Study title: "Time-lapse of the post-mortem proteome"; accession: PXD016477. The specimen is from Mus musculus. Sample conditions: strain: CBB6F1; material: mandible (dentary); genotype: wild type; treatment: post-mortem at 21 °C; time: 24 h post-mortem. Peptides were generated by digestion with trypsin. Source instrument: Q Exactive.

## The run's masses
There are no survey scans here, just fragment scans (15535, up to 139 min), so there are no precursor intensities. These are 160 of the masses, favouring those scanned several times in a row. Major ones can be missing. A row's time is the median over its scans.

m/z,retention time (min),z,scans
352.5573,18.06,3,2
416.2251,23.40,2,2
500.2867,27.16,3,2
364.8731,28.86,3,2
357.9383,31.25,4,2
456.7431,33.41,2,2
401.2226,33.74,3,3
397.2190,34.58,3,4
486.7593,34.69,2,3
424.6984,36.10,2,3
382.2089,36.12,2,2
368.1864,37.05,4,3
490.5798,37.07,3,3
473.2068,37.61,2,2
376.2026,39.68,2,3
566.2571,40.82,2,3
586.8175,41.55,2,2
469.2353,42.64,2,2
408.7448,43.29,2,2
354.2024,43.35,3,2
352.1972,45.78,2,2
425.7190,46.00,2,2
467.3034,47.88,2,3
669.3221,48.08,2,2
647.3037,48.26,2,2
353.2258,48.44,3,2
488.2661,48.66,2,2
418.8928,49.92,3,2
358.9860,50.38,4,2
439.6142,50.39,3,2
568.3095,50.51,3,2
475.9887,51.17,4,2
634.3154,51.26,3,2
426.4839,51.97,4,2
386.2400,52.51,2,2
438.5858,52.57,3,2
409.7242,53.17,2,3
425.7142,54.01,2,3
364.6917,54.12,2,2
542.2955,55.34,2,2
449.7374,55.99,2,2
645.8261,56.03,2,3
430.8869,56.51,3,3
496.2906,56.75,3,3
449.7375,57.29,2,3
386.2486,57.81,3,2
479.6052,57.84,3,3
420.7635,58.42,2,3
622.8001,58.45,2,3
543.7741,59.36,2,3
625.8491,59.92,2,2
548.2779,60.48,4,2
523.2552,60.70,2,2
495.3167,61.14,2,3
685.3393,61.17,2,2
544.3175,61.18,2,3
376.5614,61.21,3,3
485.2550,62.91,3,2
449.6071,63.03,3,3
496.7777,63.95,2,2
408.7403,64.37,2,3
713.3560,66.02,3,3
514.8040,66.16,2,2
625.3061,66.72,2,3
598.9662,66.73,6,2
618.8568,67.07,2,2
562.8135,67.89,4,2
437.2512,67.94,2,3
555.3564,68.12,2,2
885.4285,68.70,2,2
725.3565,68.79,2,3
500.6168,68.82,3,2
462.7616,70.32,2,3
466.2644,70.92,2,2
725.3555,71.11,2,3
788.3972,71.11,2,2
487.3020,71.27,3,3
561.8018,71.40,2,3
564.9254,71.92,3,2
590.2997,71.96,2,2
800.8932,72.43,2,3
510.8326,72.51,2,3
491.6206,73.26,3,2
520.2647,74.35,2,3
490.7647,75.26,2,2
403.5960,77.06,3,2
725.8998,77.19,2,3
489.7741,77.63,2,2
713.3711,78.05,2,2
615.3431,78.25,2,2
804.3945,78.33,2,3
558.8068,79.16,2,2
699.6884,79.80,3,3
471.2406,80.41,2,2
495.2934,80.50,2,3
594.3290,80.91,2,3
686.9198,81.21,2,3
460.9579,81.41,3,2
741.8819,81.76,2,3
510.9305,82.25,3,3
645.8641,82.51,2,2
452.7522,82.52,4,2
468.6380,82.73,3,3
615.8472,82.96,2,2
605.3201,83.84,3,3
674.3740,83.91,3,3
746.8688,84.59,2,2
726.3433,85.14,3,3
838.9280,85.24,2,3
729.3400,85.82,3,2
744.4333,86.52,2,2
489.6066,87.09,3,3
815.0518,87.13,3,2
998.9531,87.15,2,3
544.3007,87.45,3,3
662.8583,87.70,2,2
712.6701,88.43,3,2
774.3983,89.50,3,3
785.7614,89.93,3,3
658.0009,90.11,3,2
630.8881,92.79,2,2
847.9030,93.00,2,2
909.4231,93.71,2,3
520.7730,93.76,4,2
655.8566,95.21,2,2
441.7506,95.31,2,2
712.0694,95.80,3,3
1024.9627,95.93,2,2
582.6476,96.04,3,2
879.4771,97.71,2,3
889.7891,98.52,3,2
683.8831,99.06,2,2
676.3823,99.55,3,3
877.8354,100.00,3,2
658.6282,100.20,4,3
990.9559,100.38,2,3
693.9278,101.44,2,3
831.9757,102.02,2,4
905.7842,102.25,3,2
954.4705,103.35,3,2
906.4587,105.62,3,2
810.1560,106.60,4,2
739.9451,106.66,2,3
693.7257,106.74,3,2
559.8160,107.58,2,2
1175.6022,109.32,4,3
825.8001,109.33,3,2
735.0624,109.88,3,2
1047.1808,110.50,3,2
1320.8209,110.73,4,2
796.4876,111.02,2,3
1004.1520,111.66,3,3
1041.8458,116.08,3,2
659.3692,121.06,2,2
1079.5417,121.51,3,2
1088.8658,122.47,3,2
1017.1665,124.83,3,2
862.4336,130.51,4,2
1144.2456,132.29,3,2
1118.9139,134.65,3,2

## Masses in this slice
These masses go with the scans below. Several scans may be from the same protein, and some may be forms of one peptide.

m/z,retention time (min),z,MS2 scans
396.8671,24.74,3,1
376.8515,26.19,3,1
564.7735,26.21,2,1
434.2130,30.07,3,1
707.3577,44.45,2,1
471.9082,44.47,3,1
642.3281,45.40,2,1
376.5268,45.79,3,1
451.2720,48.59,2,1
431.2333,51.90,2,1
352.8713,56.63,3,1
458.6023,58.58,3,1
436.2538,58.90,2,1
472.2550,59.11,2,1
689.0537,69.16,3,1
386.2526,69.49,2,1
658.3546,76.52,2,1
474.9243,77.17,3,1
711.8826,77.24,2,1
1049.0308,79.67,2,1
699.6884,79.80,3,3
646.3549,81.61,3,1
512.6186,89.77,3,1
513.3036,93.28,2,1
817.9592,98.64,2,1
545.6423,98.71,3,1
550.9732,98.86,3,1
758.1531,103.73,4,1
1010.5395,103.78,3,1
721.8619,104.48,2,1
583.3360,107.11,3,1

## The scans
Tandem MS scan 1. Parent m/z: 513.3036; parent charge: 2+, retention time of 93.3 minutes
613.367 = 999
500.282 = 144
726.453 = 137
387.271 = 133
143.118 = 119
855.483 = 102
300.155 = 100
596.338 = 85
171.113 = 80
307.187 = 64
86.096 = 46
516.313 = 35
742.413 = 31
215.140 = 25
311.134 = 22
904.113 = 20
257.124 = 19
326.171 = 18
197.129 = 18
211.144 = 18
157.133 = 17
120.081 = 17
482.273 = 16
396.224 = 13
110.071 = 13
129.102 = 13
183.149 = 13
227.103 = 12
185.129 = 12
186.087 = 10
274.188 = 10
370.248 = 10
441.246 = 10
Best match: GIEIPEVRL (99%)
Ions assigned: 86.096 (immonium L/I), 143.118 (a2), 171.113 (b2), 183.149 (internal-IP-CO), 211.144 (internal-IP), 227.103 (internal-PE), 300.155 (b3), 307.187 (y5(2+)), 326.171 (internal-PEV), 370.248 (y3-NH3), 387.271 (y3), 482.273 (internal-PEVR), 516.313 (y4), 596.338 (y5-NH3), 613.367 (y5), 726.453 (y6)

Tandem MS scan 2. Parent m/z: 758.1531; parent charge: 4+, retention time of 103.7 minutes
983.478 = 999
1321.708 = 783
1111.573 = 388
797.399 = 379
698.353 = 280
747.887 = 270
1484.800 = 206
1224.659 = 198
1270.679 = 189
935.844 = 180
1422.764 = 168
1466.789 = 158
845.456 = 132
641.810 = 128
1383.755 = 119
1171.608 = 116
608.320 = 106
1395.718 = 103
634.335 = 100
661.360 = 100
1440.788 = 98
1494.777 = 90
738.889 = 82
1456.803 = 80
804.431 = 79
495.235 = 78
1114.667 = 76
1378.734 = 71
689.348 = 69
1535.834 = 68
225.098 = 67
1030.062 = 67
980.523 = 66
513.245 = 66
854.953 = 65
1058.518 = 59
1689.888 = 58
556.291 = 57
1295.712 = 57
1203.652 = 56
Best match: SHSQAINTDRTALVLTPLKWYQSMIR (99%)
Ions assigned: 225.098 (b2), 556.291 (y8(2+)), 634.335 (y5), 641.810 (b12(2+)), 661.360 (y10(2+)), 689.348 (b13-H2O(2+)), 698.353 (b13(2+)), 738.889 (b14-H2O(2+)), 747.887 (b14(2+)), 797.399 (y6), 804.431 (b15(2+)), 854.953 (b16(2+)), 935.844 (y24(3+)), 983.478 (y7), 1111.573 (y8), 1203.652 (y20(2+)), 1224.659 (y9), 1295.712 (y22(2+)), 1321.708 (y10), 1422.764 (y11), 1494.777 (b14), 1535.834 (y12)

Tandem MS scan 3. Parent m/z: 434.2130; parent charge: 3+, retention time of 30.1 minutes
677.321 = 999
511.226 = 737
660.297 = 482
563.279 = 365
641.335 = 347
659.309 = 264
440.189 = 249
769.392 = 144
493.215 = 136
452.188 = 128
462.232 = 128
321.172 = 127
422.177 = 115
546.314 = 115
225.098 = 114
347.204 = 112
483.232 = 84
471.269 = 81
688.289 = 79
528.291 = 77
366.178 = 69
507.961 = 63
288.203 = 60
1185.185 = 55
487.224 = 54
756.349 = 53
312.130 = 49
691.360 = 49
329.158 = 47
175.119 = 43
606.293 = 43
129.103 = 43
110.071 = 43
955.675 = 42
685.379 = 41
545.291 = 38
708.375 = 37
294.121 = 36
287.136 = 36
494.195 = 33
Best match: SHSQAINTDRTA (99%)
Ions assigned: 110.071 (immonium H), 225.098 (b2), 287.136 (internal-SQA), 294.121 (b3-H2O), 312.130 (b3), 347.204 (y3), 422.177 (b4-H2O), 440.189 (b4), 462.232 (y4), 483.232 (a5), 487.224 (internal-NTDR), 493.215 (b5-H2O), 494.195 (b5-NH3), 511.226 (b5), 563.279 (y5), 606.293 (b11(2+)), 659.309 (y6-H2O), 660.297 (y6-NH3), 677.321 (y6)

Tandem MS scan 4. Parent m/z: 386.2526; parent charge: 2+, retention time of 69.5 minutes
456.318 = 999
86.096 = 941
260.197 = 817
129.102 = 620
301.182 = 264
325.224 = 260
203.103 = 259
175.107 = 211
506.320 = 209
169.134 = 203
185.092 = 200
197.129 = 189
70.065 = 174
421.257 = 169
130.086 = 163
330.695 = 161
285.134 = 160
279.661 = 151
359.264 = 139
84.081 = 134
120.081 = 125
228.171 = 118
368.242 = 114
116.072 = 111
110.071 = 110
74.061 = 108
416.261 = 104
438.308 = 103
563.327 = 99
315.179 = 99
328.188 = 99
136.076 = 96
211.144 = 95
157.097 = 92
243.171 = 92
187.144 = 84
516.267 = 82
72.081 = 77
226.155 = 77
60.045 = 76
Best match: TTIPVKL (95%)
Ions assigned: 70.065 (immonium P), 72.081 (immonium V), 74.061 (a1), 84.081 (immonium K-NH3), 86.096 (immonium L/I), 169.134 (internal-PV-CO), 175.107 (a2), 185.092 (b2-H2O), 197.129 (internal-PV), 203.103 (b2), 211.144 (internal-IP), 228.171 (internal-VK), 243.171 (y2-NH3), 260.197 (y2), 325.224 (internal-PVK), 359.264 (y3), 438.308 (y4-H2O), 456.318 (y4)

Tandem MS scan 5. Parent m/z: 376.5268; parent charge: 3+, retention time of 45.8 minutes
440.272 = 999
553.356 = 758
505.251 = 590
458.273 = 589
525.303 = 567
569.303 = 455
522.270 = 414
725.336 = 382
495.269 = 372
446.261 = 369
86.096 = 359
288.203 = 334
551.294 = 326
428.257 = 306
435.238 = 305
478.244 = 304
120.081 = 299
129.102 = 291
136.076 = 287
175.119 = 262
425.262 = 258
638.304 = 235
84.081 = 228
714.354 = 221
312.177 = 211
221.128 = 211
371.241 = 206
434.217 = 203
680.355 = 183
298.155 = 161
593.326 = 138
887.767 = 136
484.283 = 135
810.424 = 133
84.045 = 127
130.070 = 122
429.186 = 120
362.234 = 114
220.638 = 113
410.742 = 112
Best match: KWYQSM(ox)IR (99%)
Ions assigned: 84.045 (immonium Q-NH3), 84.081 (immonium K-NH3), 86.096 (immonium L/I), 136.076 (immonium Y), 175.119 (y1), 288.203 (y2), 298.155 (b2-NH3), 371.241 (y3-CH4SO), 435.238 (y3), 458.273 (y4-CH4SO), 478.244 (b3), 522.270 (y4)

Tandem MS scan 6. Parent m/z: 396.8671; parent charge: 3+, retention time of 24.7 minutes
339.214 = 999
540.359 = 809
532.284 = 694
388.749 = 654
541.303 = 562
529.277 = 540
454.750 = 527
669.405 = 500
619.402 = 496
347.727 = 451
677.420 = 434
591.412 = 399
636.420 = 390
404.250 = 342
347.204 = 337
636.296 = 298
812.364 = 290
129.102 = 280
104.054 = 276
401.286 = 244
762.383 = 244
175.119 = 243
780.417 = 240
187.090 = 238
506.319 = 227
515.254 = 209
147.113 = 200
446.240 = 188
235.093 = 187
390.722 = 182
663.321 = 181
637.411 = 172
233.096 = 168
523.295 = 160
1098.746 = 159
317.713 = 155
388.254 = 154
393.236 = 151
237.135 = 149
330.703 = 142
Best match: MMEQKHSAVK (99%)
Ions assigned: 104.054 (immonium M), 129.102 (y1-H2O), 147.113 (y1), 235.093 (a2), 390.722 (y7-NH3(2+)), 404.250 (y4), 454.750 (y8-H2O(2+)), 523.295 (y5-H2O), 529.277 (y9(2+)), 669.405 (y6)

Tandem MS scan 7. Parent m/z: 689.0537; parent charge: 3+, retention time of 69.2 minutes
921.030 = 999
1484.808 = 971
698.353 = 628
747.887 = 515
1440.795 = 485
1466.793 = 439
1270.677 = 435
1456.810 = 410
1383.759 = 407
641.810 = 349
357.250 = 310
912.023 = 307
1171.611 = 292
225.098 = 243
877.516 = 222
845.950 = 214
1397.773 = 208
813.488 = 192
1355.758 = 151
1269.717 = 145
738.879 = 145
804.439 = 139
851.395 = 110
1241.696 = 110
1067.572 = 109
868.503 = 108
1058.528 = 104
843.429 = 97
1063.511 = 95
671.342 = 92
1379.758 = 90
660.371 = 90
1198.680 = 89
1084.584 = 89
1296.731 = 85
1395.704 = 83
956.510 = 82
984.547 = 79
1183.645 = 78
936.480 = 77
Relative to scan 2, the neutral mass is about 964.44 Da lighter. Recurring here: that scan's b2, b12(2+), b13(2+) and b14(2+). Moved by the same mass, divided by the ion's charge: that scan's y22(2+) to 813.488 (y15(2+) here).
Best match: SHSQAINTDRTALVLTPLK (90%)
Ions assigned: 225.098 (b2), 357.250 (y3), 641.810 (b12(2+)), 698.353 (b13(2+)), 738.879 (b14-H2O(2+)), 747.887 (b14(2+)), 813.488 (y15(2+)), 845.950 (b16-H2O(2+)), 868.503 (y16-H2O(2+)), 877.516 (y16(2+)), 912.023 (y17-H2O(2+)), 921.030 (y17(2+)), 1395.704 (b13)

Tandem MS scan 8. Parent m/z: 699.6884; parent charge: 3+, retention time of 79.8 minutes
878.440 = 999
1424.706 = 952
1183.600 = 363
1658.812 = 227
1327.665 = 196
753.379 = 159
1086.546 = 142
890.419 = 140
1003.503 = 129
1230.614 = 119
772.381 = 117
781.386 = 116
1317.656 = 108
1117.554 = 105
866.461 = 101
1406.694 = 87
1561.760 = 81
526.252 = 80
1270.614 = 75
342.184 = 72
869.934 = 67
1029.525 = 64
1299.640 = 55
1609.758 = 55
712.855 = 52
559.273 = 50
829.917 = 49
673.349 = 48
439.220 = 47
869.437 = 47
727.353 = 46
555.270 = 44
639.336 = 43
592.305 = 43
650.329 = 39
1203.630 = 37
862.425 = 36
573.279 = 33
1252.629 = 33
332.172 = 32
Best match: MPLPPHPGSPGYINLSYEK (99%)
Ions assigned: 332.172 (internal-PPH), 342.184 (b3), 439.220 (y3), 526.252 (y4), 573.279 (internal-PPHPGS), 592.305 (y10(2+)), 639.336 (y5), 673.349 (b6), 712.855 (y13(2+)), 753.379 (y6), 772.381 (y14-H2O(2+)), 781.386 (y14(2+)), 829.917 (b16(2+)), 866.461 (y7), 869.437 (y16-H2O(2+)), 869.934 (y16-NH3(2+)), 878.440 (y16(2+)), 1029.525 (y8), 1086.546 (y9), 1183.600 (y10), 1252.629 (y11-H2O), 1327.665 (y12), 1406.694 (y13-H2O), 1424.706 (y13), 1561.760 (y14)

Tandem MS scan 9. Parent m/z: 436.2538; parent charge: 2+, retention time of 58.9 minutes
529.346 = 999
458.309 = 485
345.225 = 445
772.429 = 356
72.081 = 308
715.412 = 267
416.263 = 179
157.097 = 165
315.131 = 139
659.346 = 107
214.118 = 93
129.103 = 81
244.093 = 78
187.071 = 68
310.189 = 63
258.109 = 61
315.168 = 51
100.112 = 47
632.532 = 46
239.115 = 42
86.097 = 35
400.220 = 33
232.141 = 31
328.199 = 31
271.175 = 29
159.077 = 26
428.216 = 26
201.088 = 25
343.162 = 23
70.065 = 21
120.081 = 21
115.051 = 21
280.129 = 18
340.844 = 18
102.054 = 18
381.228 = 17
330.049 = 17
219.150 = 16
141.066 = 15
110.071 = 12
Best match: NIDALLGR (90%)
Ions assigned: 86.097 (immonium L/I), 159.077 (internal-DA-CO), 187.071 (internal-DA), 232.141 (y2), 315.168 (a3), 328.199 (y3-NH3), 343.162 (b3), 345.225 (y3), 458.309 (y4), 529.346 (y5)

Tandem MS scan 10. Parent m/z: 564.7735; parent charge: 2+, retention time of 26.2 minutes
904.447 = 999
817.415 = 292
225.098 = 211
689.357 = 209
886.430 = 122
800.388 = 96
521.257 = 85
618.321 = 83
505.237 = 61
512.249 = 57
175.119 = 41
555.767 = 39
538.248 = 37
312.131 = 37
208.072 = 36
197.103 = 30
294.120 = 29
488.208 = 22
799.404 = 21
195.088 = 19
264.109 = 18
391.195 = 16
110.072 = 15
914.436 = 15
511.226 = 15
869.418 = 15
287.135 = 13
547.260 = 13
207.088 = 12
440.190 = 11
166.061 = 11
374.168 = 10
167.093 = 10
Relative to scan 3, the neutral mass is about 172.08 Da lighter. Shared peaks include scan 3's b2, b3, b4 and b5. Shifted by that mass: scan 3's y3 to 175.119 (y1 here), y5 to 391.195 (y3 here), y6 to 505.237 (y4 here).
Best match: SHSQAINTDR (99%)
Ions assigned: 110.072 (immonium H), 175.119 (y1), 197.103 (a2), 207.088 (b2-H2O), 225.098 (b2), 287.135 (internal-SQA), 294.120 (b3-H2O), 312.131 (b3), 374.168 (y3-NH3), 391.195 (y3), 440.190 (b4), 488.208 (y4-NH3), 505.237 (y4), 511.226 (b5), 512.249 (y9-H2O(2+)), 521.257 (y9(2+)), 555.767 (precursor-H2O(2+)), 618.321 (y5), 689.357 (y6), 799.404 (y7-H2O), 800.388 (y7-NH3), 817.415 (y7), 886.430 (y8-H2O), 904.447 (y8)

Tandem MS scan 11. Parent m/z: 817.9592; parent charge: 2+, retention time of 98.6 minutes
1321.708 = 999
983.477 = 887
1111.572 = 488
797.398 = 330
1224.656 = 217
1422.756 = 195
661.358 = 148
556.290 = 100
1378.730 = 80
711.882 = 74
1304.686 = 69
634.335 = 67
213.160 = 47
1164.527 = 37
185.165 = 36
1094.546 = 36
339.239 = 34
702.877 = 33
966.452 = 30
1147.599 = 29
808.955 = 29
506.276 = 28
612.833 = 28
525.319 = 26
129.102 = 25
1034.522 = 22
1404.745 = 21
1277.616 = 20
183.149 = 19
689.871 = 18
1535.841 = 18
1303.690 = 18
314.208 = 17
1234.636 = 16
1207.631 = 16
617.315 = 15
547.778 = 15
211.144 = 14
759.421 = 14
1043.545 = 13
Relative to scan 2, the neutral mass is about 1394.68 Da lighter. The peaks in common include scan 2's y7, y8, y8(2+), y9, y10, y10(2+), y11 and y12.
Best match: VLTPLKWYQSMIR (99%)
Ions assigned: 183.149 (internal-PL-CO), 185.165 (a2), 211.144 (internal-PL), 213.160 (b2), 314.208 (b3), 339.239 (internal-PLK), 506.276 (y4), 525.319 (internal-PLKW), 547.778 (y8-NH3(2+)), 556.290 (y8(2+)), 612.833 (y9(2+)), 634.335 (y5), 661.358 (y10(2+)), 702.877 (y11-H2O(2+)), 711.882 (y11(2+)), 759.421 (y12-H2O(2+)), 797.398 (y6), 808.955 (precursor-H2O(2+)), 966.452 (y7-NH3), 983.477 (y7), 1094.546 (y8-NH3), 1111.572 (y8), 1207.631 (y9-NH3), 1224.656 (y9), 1303.690 (y10-H2O), 1304.686 (y10-NH3), 1321.708 (y10), 1404.745 (y11-H2O), 1422.756 (y11), 1535.841 (y12)

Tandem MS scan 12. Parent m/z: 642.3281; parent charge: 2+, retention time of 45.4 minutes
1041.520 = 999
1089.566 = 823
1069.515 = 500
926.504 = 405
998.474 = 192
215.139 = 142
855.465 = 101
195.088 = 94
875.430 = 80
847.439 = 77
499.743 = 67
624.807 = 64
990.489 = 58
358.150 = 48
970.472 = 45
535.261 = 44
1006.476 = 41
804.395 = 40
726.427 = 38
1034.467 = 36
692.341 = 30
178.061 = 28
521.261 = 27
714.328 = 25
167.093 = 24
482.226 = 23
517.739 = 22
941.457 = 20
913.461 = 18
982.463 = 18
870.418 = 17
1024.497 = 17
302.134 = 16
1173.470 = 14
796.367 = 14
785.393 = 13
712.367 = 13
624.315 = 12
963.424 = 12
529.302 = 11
Best match: GHYAERVGAGAPV (99%)
Ions assigned: 167.093 (a2), 195.088 (b2), 215.139 (y2), 358.150 (b3), 499.743 (b10(2+)), 535.261 (b11(2+)), 714.328 (b6), 726.427 (y8), 796.367 (b7-NH3), 855.465 (y9), 870.418 (b8), 913.461 (a9), 926.504 (y10), 941.457 (b9), 998.474 (b10), 1041.520 (a11), 1069.515 (b11), 1089.566 (y11)

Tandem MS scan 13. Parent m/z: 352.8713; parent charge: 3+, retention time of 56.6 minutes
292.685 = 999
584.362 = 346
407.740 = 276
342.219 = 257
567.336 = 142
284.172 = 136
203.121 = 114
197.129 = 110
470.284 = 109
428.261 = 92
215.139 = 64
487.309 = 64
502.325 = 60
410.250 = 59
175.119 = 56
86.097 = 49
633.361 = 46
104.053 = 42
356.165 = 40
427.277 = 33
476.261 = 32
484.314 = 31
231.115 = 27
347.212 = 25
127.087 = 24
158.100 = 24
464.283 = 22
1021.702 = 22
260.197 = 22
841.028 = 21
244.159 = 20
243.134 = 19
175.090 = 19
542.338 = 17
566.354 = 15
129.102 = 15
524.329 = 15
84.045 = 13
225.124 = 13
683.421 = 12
Best match: ELMVPGVRR (99%)
Ions assigned: 84.045 (immonium E-H2O), 86.097 (immonium L/I), 104.053 (immonium M), 175.119 (y1), 197.129 (internal-VP), 203.121 (internal-MV-CO), 215.139 (a2), 225.124 (b2-H2O), 231.115 (internal-MV), 243.134 (b2), 244.159 (y4(2+)), 284.172 (y5-NH3(2+)), 292.685 (y5(2+)), 342.219 (y6(2+)), 356.165 (b3-H2O), 407.740 (y7(2+)), 410.250 (internal-PGVR), 464.283 (y8(2+)), 470.284 (y4-NH3), 487.309 (y4), 567.336 (y5-NH3), 584.362 (y5)

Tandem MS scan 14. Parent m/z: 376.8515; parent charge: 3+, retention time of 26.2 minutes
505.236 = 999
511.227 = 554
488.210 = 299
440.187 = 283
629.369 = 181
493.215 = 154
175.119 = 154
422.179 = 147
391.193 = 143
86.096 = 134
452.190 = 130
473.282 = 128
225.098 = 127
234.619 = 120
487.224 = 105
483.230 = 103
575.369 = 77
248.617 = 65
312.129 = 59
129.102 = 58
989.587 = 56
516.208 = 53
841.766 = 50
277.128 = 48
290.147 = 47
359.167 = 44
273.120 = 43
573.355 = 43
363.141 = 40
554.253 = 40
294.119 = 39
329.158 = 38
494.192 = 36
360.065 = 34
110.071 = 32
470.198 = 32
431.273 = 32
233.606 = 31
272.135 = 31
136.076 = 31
Same neutral mass as scan 10, in a different charge state and at about the same time. Recurring here: scan 10's b2, b3, b4, b5, y1, y3 and y4.
Best match: SHSQAINTDR (99%)
Ions assigned: 86.096 (immonium L/I), 110.071 (immonium H), 175.119 (y1), 225.098 (b2), 272.135 (y2-H2O), 273.120 (y2-NH3), 290.147 (y2), 294.119 (b3-H2O), 312.129 (b3), 391.193 (y3), 422.179 (b4-H2O), 440.187 (b4), 483.230 (a5), 487.224 (y4-H2O), 488.210 (y4-NH3), 493.215 (b5-H2O), 505.236 (y4), 511.227 (b5)

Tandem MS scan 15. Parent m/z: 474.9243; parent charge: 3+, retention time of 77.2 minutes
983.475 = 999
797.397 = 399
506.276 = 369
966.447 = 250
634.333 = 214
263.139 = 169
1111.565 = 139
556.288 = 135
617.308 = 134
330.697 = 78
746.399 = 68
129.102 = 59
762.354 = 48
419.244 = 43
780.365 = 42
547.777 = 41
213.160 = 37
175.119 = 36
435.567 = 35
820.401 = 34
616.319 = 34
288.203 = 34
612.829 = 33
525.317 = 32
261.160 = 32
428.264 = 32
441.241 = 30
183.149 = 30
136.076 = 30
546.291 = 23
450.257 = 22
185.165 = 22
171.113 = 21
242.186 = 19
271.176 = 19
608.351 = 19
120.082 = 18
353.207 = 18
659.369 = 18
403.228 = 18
Compared with scan 11, this peptide measures about 212.15 Da lighter. The peaks in common include that scan's y4, y5, y6, y7, y8, y8(2+) and y9(2+).
Best match: TPLKWYQSMIR (99%)
Ions assigned: 136.076 (immonium Y), 171.113 (a2), 175.119 (y1), 242.186 (internal-LK), 271.176 (y2-NH3), 288.203 (y2), 419.244 (y3), 428.264 (internal-LKW), 441.241 (y10(3+)), 506.276 (y4), 525.317 (internal-PLKW), 547.777 (y8-NH3(2+)), 556.288 (y8(2+)), 608.351 (b5-H2O), 612.829 (y9(2+)), 616.319 (y5-H2O), 617.308 (y5-NH3), 634.333 (y5), 780.365 (y6-NH3), 797.397 (y6), 966.447 (y7-NH3), 983.475 (y7), 1111.565 (y8)

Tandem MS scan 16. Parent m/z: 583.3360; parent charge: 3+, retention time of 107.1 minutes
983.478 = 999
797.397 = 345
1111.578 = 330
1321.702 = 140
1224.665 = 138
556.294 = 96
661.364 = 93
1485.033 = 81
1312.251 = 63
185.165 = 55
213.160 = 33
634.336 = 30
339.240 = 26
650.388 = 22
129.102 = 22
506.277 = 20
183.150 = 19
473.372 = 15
Against scan 11, this peptide measures about 113.08 Da heavier. Recurring here: that scan's y5, y6, y7, y8, y8(2+), y9, y10 and y10(2+).
Best match: LVLTPLKWYQSMIR (99%)
Ions assigned: 185.165 (a2), 213.160 (b2), 339.240 (internal-PLK), 506.277 (y4), 556.294 (y8(2+)), 634.336 (y5), 661.364 (y10(2+)), 797.397 (y6), 983.478 (y7), 1111.578 (y8), 1224.665 (y9), 1321.702 (y10)

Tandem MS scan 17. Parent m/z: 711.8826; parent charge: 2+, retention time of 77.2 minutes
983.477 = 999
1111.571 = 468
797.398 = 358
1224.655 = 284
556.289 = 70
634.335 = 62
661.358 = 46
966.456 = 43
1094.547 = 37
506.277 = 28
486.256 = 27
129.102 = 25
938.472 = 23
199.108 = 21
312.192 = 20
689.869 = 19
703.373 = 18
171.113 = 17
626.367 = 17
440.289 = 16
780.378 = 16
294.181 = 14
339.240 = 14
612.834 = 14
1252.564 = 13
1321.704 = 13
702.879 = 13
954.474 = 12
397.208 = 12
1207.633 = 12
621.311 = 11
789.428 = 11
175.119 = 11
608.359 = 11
Same neutral mass as scan 15, in a different charge state and at about the same time. The peaks in common include that scan's y1, y4, y5, y6, y7, y8, y8(2+) and y9(2+).
Best match: TPLKWYQSMIR (99%)
Ions assigned: 171.113 (a2), 175.119 (y1), 199.108 (b2), 294.181 (b3-H2O), 312.192 (b3), 339.240 (internal-PLK), 440.289 (b4), 506.277 (y4), 556.289 (y8(2+)), 608.359 (b5-H2O), 612.834 (y9(2+)), 626.367 (b5), 634.335 (y5), 661.358 (y10(2+)), 702.879 (precursor-H2O(2+)), 703.373 (precursor-NH3(2+)), 780.378 (y6-NH3), 789.428 (b6), 797.398 (y6), 966.456 (y7-NH3), 983.477 (y7), 1094.547 (y8-NH3), 1111.571 (y8), 1207.633 (y9-NH3), 1224.655 (y9), 1321.704 (y10)

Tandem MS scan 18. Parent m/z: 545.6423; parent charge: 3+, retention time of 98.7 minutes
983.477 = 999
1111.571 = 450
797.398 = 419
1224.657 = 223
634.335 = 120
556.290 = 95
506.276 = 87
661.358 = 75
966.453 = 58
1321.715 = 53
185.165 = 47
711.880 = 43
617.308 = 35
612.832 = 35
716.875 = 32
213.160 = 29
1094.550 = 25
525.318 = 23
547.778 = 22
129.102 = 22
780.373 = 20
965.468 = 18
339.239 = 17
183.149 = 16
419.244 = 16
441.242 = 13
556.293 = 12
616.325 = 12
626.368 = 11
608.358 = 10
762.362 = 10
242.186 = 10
The same neutral mass as scan 11, in a different charge state and at about the same time. The peaks in common include scan 11's y7, y8, y8(2+), y9, y9(2+), y10, y10(2+) and y11(2+).
Best match: VLTPLKWYQSMIR (99%)
Ions assigned: 185.165 (a2), 213.160 (b2), 242.186 (internal-LK), 339.239 (internal-PLK), 419.244 (y3), 441.242 (y10(3+)), 506.276 (y4), 525.318 (internal-PLKW), 547.778 (y8-NH3(2+)), 556.290 (y8(2+)), 612.832 (y9(2+)), 616.325 (y5-H2O), 617.308 (y5-NH3), 634.335 (y5), 661.358 (y10(2+)), 711.880 (y11(2+)), 780.373 (y6-NH3), 797.398 (y6), 965.468 (y7-H2O), 966.453 (y7-NH3), 983.477 (y7), 1094.550 (y8-NH3), 1111.571 (y8), 1224.657 (y9), 1321.715 (y10)

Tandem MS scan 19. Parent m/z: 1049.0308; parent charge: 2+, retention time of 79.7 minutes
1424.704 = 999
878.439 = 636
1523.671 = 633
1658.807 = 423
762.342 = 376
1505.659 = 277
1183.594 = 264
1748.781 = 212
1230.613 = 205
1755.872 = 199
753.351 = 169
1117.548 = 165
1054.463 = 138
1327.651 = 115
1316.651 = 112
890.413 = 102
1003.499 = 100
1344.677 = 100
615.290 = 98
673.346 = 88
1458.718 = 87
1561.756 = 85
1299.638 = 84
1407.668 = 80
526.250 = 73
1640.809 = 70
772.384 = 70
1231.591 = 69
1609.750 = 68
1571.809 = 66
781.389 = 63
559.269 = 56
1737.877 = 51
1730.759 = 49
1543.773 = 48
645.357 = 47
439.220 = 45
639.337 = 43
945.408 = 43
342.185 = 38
Same neutral mass as scan 8, at another charge and at about the same time. The peaks in common include scan 8's y4, y5, y10, y12, y13, y14, y14(2+) and y16(2+).
Best match: MPLPPHPGSPGYINLSYEK (99%)
Ions assigned: 342.185 (b3), 439.220 (y3), 526.250 (y4), 639.337 (y5), 645.357 (a6), 673.346 (b6), 772.384 (y14-H2O(2+)), 781.389 (y14(2+)), 878.439 (y16(2+)), 1183.594 (y10), 1231.591 (b12), 1327.651 (y12), 1344.677 (b13), 1407.668 (y13-NH3), 1424.704 (y13), 1458.718 (b14), 1561.756 (y14), 1571.809 (b15), 1640.809 (b16-H2O), 1755.872 (y16)

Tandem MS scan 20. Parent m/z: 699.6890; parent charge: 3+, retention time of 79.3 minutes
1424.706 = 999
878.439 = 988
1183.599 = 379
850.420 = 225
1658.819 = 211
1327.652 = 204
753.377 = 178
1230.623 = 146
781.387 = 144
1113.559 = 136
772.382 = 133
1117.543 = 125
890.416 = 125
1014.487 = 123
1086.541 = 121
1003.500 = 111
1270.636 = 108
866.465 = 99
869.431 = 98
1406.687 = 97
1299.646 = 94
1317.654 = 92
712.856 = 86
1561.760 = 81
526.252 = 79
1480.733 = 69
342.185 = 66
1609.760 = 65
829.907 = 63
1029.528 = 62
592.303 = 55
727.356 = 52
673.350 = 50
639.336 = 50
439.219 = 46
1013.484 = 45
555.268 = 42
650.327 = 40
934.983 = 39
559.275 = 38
Same precursor as scan 8. Shared peaks include scan 8's y10, y10(2+), y12, y13, y13(2+), y14, y14(2+) and y16(2+).
Best match: MPLPPHPGSPGYINLSYEK (99%)
Ions assigned: 342.185 (b3), 439.219 (y3), 526.252 (y4), 592.303 (y10(2+)), 639.336 (y5), 673.350 (b6), 712.856 (y13(2+)), 753.377 (y6), 772.382 (y14-H2O(2+)), 781.387 (y14(2+)), 866.465 (y7), 869.431 (y16-H2O(2+)), 878.439 (y16(2+)), 934.983 (y17(2+)), 1029.528 (y8), 1086.541 (y9), 1183.599 (y10), 1270.636 (y11), 1327.652 (y12), 1406.687 (y13-H2O), 1424.706 (y13), 1561.760 (y14)

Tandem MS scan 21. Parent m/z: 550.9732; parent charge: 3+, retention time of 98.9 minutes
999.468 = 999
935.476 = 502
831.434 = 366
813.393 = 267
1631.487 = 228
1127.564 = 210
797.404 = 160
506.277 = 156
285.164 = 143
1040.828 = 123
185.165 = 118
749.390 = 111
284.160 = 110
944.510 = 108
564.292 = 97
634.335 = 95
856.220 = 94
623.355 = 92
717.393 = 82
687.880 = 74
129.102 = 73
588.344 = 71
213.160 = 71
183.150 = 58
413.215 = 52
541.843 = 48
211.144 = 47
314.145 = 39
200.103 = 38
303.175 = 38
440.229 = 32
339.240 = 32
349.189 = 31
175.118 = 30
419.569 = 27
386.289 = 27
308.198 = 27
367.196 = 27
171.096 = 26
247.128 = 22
Relative to scan 18, the neutral mass is about 15.99 Da heavier. Shared peaks include scan 18's b2, y4, y5 and y6. Shifted by that mass, divided by the ion's charge: scan 18's y7 to 999.468, y8 to 1127.564, y8(2+) to 564.292.
Best match: VLTPLKW(ox)YQSMIR (75%) / other (25%)
Ions assigned: 175.118 (y1), 185.165 (a2), 213.160 (b2), 339.240 (internal-PLK), 506.277 (y4), 564.292 (y8(2+)), 634.335 (y5), 797.404 (y6), 999.468 (y7), 1127.564 (y8)

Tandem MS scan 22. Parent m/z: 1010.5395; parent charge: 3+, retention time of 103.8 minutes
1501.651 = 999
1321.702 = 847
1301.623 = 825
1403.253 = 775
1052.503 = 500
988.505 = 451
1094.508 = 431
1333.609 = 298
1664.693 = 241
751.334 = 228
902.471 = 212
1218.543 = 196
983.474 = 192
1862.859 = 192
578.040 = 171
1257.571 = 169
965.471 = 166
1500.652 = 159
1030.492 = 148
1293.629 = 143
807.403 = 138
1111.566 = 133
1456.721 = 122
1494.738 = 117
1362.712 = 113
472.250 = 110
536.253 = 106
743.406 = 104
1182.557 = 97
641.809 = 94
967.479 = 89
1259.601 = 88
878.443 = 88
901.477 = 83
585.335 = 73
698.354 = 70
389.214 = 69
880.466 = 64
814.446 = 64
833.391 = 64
The same neutral mass as scan 2, in a different charge state and at about the same time. The peaks in common include that scan's b12(2+), b13(2+), y7, y8 and y10.
Best match: SHSQAINTDRTALVLTPLKWYQSMIR (90%)
Ions assigned: 641.809 (b12(2+)), 698.354 (b13(2+)), 965.471 (y7-H2O), 983.474 (y7), 1111.566 (y8), 1321.702 (y10), 1403.253 (y24(2+))

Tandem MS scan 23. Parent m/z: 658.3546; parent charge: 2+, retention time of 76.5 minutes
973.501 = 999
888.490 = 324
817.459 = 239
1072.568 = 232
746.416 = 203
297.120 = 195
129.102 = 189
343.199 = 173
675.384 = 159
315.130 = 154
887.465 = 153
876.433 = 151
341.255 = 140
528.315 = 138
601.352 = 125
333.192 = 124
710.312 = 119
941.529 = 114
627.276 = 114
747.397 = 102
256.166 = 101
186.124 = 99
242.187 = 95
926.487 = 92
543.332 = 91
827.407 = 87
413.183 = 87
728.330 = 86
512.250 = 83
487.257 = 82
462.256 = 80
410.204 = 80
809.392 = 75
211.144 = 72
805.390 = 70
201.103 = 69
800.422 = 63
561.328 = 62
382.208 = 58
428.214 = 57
Best match: EANLAAAFGKPIN (99%)
Ions assigned: 186.124 (internal-GK), 211.144 (internal-PI), 256.166 (internal-LAA), 297.120 (b3-H2O), 315.130 (b3), 333.192 (internal-FGK), 343.199 (y3), 410.204 (b4-H2O), 428.214 (b4), 487.257 (b10(2+)), 528.315 (y5), 675.384 (y6), 746.416 (y7), 800.422 (y8-NH3), 817.459 (y8), 827.407 (b9-H2O), 888.490 (y9), 973.501 (b10)

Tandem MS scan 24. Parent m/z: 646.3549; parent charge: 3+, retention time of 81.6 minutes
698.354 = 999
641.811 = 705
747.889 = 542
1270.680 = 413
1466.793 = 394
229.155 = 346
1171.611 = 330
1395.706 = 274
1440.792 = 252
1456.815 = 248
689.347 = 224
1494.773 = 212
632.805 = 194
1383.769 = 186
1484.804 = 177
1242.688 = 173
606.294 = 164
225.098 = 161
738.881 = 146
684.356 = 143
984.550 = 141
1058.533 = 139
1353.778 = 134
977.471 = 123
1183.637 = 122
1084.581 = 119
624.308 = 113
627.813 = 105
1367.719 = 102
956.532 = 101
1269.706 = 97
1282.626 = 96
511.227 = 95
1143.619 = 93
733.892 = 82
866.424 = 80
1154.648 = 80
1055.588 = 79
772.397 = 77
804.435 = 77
Compared with scan 7, the neutral mass is about 128.10 Da lighter. Shared peaks include scan 7's b2, b12(2+), b13, b13(2+) and b14(2+). Shifted by that mass: scan 7's y3 to 229.155 (y2 here).
Best match: SHSQAINTDRTALVLTPL (99%)
Ions assigned: 225.098 (b2), 229.155 (y2), 511.227 (b5), 606.294 (b11(2+)), 624.308 (b6), 632.805 (b12-H2O(2+)), 641.811 (b12(2+)), 689.347 (b13-H2O(2+)), 698.354 (b13(2+)), 738.881 (b14-H2O(2+)), 747.889 (b14(2+)), 804.435 (b15(2+)), 1282.626 (b12), 1395.706 (b13), 1494.773 (b14)

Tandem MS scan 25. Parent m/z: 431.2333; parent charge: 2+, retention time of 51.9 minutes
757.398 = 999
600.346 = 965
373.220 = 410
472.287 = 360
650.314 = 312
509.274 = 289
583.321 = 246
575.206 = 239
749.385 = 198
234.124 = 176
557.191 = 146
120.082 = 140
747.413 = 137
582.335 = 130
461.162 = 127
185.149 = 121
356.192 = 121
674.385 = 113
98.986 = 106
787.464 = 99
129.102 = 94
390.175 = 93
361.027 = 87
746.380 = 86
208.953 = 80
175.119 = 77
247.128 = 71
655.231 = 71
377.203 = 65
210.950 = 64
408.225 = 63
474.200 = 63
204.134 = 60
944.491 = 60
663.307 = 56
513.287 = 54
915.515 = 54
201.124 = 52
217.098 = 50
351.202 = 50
Best match: NFQVPTR (98%)
Ions assigned: 120.082 (immonium F), 175.119 (y1), 234.124 (a2), 356.192 (y3-NH3), 373.220 (y3), 390.175 (b3), 472.287 (y4), 582.335 (y5-H2O), 583.321 (y5-NH3), 600.346 (y5), 747.413 (y6)

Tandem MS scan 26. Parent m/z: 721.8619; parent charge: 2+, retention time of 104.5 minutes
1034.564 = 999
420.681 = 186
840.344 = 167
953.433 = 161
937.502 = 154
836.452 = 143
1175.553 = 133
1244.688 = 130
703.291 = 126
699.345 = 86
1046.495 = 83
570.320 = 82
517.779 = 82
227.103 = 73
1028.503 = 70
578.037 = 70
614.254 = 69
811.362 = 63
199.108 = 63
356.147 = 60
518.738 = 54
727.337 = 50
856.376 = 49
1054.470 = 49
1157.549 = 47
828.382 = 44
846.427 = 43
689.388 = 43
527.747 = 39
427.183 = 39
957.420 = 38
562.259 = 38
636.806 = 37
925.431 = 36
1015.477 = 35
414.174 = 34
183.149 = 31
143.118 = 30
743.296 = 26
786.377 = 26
Best match: GLPEEAFEHLTSL (90%)
Ions assigned: 143.118 (a2), 562.259 (b10(2+)), 570.320 (y5), 636.806 (y11(2+)), 846.427 (y7), 1028.503 (y9-H2O), 1046.495 (y9), 1157.549 (y10-H2O), 1175.553 (y10)

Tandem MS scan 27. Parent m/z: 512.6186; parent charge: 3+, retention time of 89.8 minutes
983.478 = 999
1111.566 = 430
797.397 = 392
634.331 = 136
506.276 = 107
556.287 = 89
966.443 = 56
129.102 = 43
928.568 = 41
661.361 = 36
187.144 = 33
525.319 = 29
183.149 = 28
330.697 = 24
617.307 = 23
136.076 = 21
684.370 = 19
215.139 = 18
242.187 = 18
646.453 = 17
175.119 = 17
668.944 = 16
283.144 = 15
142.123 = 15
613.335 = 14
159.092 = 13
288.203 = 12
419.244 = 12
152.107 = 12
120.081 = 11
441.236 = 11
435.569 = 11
Relative to scan 11, this peptide measures about 99.07 Da lighter. Shared peaks include that scan's y4, y5, y6, y7, y8, y8(2+) and y10(2+). Shifted by that mass: scan 11's b3 to 215.139 (b2 here).
Best match: LTPLKWYQSMIR (99%)
Ions assigned: 136.076 (immonium Y), 159.092 (immonium W), 175.119 (y1), 187.144 (a2), 215.139 (b2), 242.187 (internal-LK), 288.203 (y2), 419.244 (y3), 506.276 (y4), 525.319 (internal-PLKW), 556.287 (y8(2+)), 617.307 (y5-NH3), 634.331 (y5), 661.361 (y10(2+)), 797.397 (y6), 966.443 (y7-NH3), 983.478 (y7), 1111.566 (y8)

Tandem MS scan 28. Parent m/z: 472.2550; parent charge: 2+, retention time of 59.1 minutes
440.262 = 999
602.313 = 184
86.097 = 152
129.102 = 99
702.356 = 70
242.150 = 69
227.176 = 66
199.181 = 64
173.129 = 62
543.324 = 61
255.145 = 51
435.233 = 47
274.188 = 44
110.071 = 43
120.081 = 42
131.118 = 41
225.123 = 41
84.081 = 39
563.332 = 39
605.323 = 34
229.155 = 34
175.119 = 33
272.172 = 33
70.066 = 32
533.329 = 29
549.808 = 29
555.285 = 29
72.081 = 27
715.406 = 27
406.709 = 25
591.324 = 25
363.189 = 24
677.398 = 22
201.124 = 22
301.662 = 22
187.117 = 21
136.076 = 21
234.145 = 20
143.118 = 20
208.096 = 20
Best match: LQFDPAPR (98%)
Ions assigned: 70.066 (immonium P), 86.097 (immonium L/I), 120.081 (immonium F), 175.119 (y1), 225.123 (b2-NH3), 242.150 (b2), 255.145 (y2-NH3), 272.172 (y2), 406.709 (y7-H2O(2+)), 440.262 (y4), 555.285 (y5), 702.356 (y6)

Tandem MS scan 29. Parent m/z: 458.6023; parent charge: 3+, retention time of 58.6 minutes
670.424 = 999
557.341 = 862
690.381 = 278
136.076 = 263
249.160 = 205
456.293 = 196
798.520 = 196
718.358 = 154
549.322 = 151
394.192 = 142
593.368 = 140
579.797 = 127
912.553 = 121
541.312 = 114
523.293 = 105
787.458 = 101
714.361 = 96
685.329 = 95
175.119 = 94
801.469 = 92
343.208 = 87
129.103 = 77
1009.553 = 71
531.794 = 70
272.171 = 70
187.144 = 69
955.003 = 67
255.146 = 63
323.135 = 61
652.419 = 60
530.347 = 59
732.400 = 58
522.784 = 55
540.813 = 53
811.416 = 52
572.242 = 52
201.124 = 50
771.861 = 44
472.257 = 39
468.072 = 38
Best match: YLANNKLTLAPR (99%)
Ions assigned: 136.076 (immonium Y), 175.119 (y1), 249.160 (a2), 255.146 (y2-NH3), 272.171 (y2), 343.208 (y3), 456.293 (y4), 540.813 (y10-NH3(2+)), 549.322 (y10(2+)), 557.341 (y5), 652.419 (y6-H2O), 670.424 (y6), 798.520 (y7)

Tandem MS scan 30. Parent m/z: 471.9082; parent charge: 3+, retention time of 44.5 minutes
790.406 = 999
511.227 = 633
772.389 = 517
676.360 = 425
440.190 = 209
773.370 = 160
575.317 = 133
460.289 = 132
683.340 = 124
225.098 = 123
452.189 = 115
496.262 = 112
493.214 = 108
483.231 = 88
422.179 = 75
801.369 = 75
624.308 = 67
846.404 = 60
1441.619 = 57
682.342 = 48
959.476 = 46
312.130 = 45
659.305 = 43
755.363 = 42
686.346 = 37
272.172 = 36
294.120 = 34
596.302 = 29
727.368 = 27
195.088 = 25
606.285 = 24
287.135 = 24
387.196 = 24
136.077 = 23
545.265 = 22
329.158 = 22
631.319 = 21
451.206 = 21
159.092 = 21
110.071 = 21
Against scan 3, this peptide measures about 113.09 Da heavier. Shared peaks include that scan's b2, b3, b4 and b5. Moved by the same mass: that scan's y3 to 460.289 (y4 here), y4 to 575.317 (y5 here), y5 to 676.360 (y6 here), y6 to 790.406 (y7 here).
Best match: SHSQAINTDRTAL (99%)
Ions assigned: 110.071 (immonium H), 225.098 (b2), 287.135 (internal-SQA), 294.120 (b3-H2O), 312.130 (b3), 387.196 (y7-NH3(2+)), 422.179 (b4-H2O), 440.190 (b4), 460.289 (y4), 483.231 (a5), 493.214 (b5-H2O), 511.227 (b5), 575.317 (y5), 624.308 (b6), 676.360 (y6), 772.389 (y7-H2O), 773.370 (y7-NH3), 790.406 (y7)

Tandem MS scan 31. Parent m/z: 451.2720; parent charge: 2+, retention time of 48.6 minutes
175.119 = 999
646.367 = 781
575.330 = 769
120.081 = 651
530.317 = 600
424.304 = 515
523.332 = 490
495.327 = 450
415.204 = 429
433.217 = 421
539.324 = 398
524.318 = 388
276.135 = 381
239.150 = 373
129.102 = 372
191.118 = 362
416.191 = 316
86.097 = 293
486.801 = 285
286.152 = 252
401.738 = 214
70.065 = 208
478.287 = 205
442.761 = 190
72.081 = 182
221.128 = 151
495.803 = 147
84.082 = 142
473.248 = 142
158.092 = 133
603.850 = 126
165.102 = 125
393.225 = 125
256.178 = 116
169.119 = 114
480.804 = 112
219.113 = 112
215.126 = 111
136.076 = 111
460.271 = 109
Best match: VRAPVFGR (99%)
Ions assigned: 70.065 (immonium P), 72.081 (immonium V), 120.081 (immonium F), 158.092 (y1-NH3), 175.119 (y1), 239.150 (b2-NH3), 256.178 (b2), 393.225 (y7-NH3(2+)), 401.738 (y7(2+)), 442.761 (precursor-NH3(2+)), 523.332 (b5), 575.330 (y5), 646.367 (y6)

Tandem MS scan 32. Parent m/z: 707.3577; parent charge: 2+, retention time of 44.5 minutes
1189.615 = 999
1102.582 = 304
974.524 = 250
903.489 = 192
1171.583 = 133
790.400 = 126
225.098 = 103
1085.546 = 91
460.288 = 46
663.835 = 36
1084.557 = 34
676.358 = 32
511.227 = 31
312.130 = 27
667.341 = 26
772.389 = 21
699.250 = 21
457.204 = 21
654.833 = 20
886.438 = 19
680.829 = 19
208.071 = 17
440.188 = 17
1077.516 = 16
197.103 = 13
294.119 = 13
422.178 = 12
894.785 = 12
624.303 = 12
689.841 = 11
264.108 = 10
The same neutral mass as scan 30, at another charge and at about the same time. The peaks in common include scan 30's b2, b3, b4, b5, b6, y4, y6 and y7.
Best match: SHSQAINTDRTAL (99%)
Ions assigned: 197.103 (a2), 225.098 (b2), 294.119 (b3-H2O), 312.130 (b3), 422.178 (b4-H2O), 440.188 (b4), 460.288 (y4), 511.227 (b5), 624.303 (b6), 654.833 (y12-H2O(2+)), 663.835 (y12(2+)), 676.358 (y6), 772.389 (y7-H2O), 790.400 (y7), 903.489 (y8), 974.524 (y9), 1084.557 (y10-H2O), 1085.546 (y10-NH3), 1102.582 (y10), 1189.615 (y11)

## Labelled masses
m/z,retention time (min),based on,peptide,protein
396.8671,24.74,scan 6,MMEQKHSAVK,Dld
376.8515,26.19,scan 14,SHSQAINTDR,Amelx
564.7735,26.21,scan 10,SHSQAINTDR,Amelx
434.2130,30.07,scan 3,SHSQAINTDRTA,Amelx
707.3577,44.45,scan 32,SHSQAINTDRTAL,Amelx
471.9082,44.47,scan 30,SHSQAINTDRTAL,Amelx
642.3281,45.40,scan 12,GHYAERVGAGAPV,H2ax
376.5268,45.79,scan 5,KWYQSM(ox)IR,Amelx
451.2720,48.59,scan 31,VRAPVFGR,Podn
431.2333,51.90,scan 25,NFQVPTR,Tnxb
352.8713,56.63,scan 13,ELMVPGVRR,Tnxb
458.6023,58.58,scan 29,YLANNKLTLAPR,Podn
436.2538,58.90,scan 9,NIDALLGR,Raly
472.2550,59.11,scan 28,LQFDPAPR,Ppp2ca (or a close relative)
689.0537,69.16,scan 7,SHSQAINTDRTALVLTPLK,Amelx
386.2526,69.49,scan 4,TTIPVKL,Raly
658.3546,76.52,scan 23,EANLAAAFGKPIN,Dld
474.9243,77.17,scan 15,TPLKWYQSMIR,Amelx
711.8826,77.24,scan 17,TPLKWYQSMIR,Amelx
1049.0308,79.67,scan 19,MPLPPHPGSPGYINLSYEK,Amelx
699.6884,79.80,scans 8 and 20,MPLPPHPGSPGYINLSYEK,Amelx
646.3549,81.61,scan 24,SHSQAINTDRTALVLTPL,Amelx
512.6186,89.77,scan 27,LTPLKWYQSMIR,Amelx
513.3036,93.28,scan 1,GIEIPEVRL,Dld
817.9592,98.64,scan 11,VLTPLKWYQSMIR,Amelx
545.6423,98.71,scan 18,VLTPLKWYQSMIR,Amelx
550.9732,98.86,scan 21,VLTPLKW(ox)YQSMIR (uncertain),"Amelx, if the peptide is right"
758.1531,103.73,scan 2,SHSQAINTDRTALVLTPLKWYQSMIR,Amelx
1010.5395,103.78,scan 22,SHSQAINTDRTALVLTPLKWYQSMIR,Amelx
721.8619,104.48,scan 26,GLPEEAFEHLTSL,Podn
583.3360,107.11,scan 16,LVLTPLKWYQSMIR,Amelx

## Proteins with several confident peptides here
- Scans 1, 6 and 23: 3 peptides of Dihydrolipoyl dehydrogenase, mitochondrial (Dld, O08749). These scans cover residues 110-118, 123-132 and 496-508 of its 509 residues.
- Scans 2, 3, 5, 7, 8, 10, 11, 14, 15, 16, 17, 18, 19, 20, 22, 24, 27, 30 and 32: 12 peptides of Amelogenin, X isoform (Amelx, P63277). These scans cover residues 17-61 of its 210 residues. Scan 21 may belong here too.
- Scans 4 and 9: 2 peptides of RNA-binding protein Raly (Raly, Q64012). These scans cover residues 160-166 and 200-207 of its 312 residues.
- Scans 13 and 25: 2 peptides of Tenascin XB (Tnxb, A0A5F8MPH8). These scans cover residues 3820-3828 and 4348-4354 of its 4356 residues.
- Scans 26, 29 and 31: 3 peptides of Podocan (Podn, Q7TQ62). These scans cover residues 24-31, 137-149 and 153-164 of its 611 residues.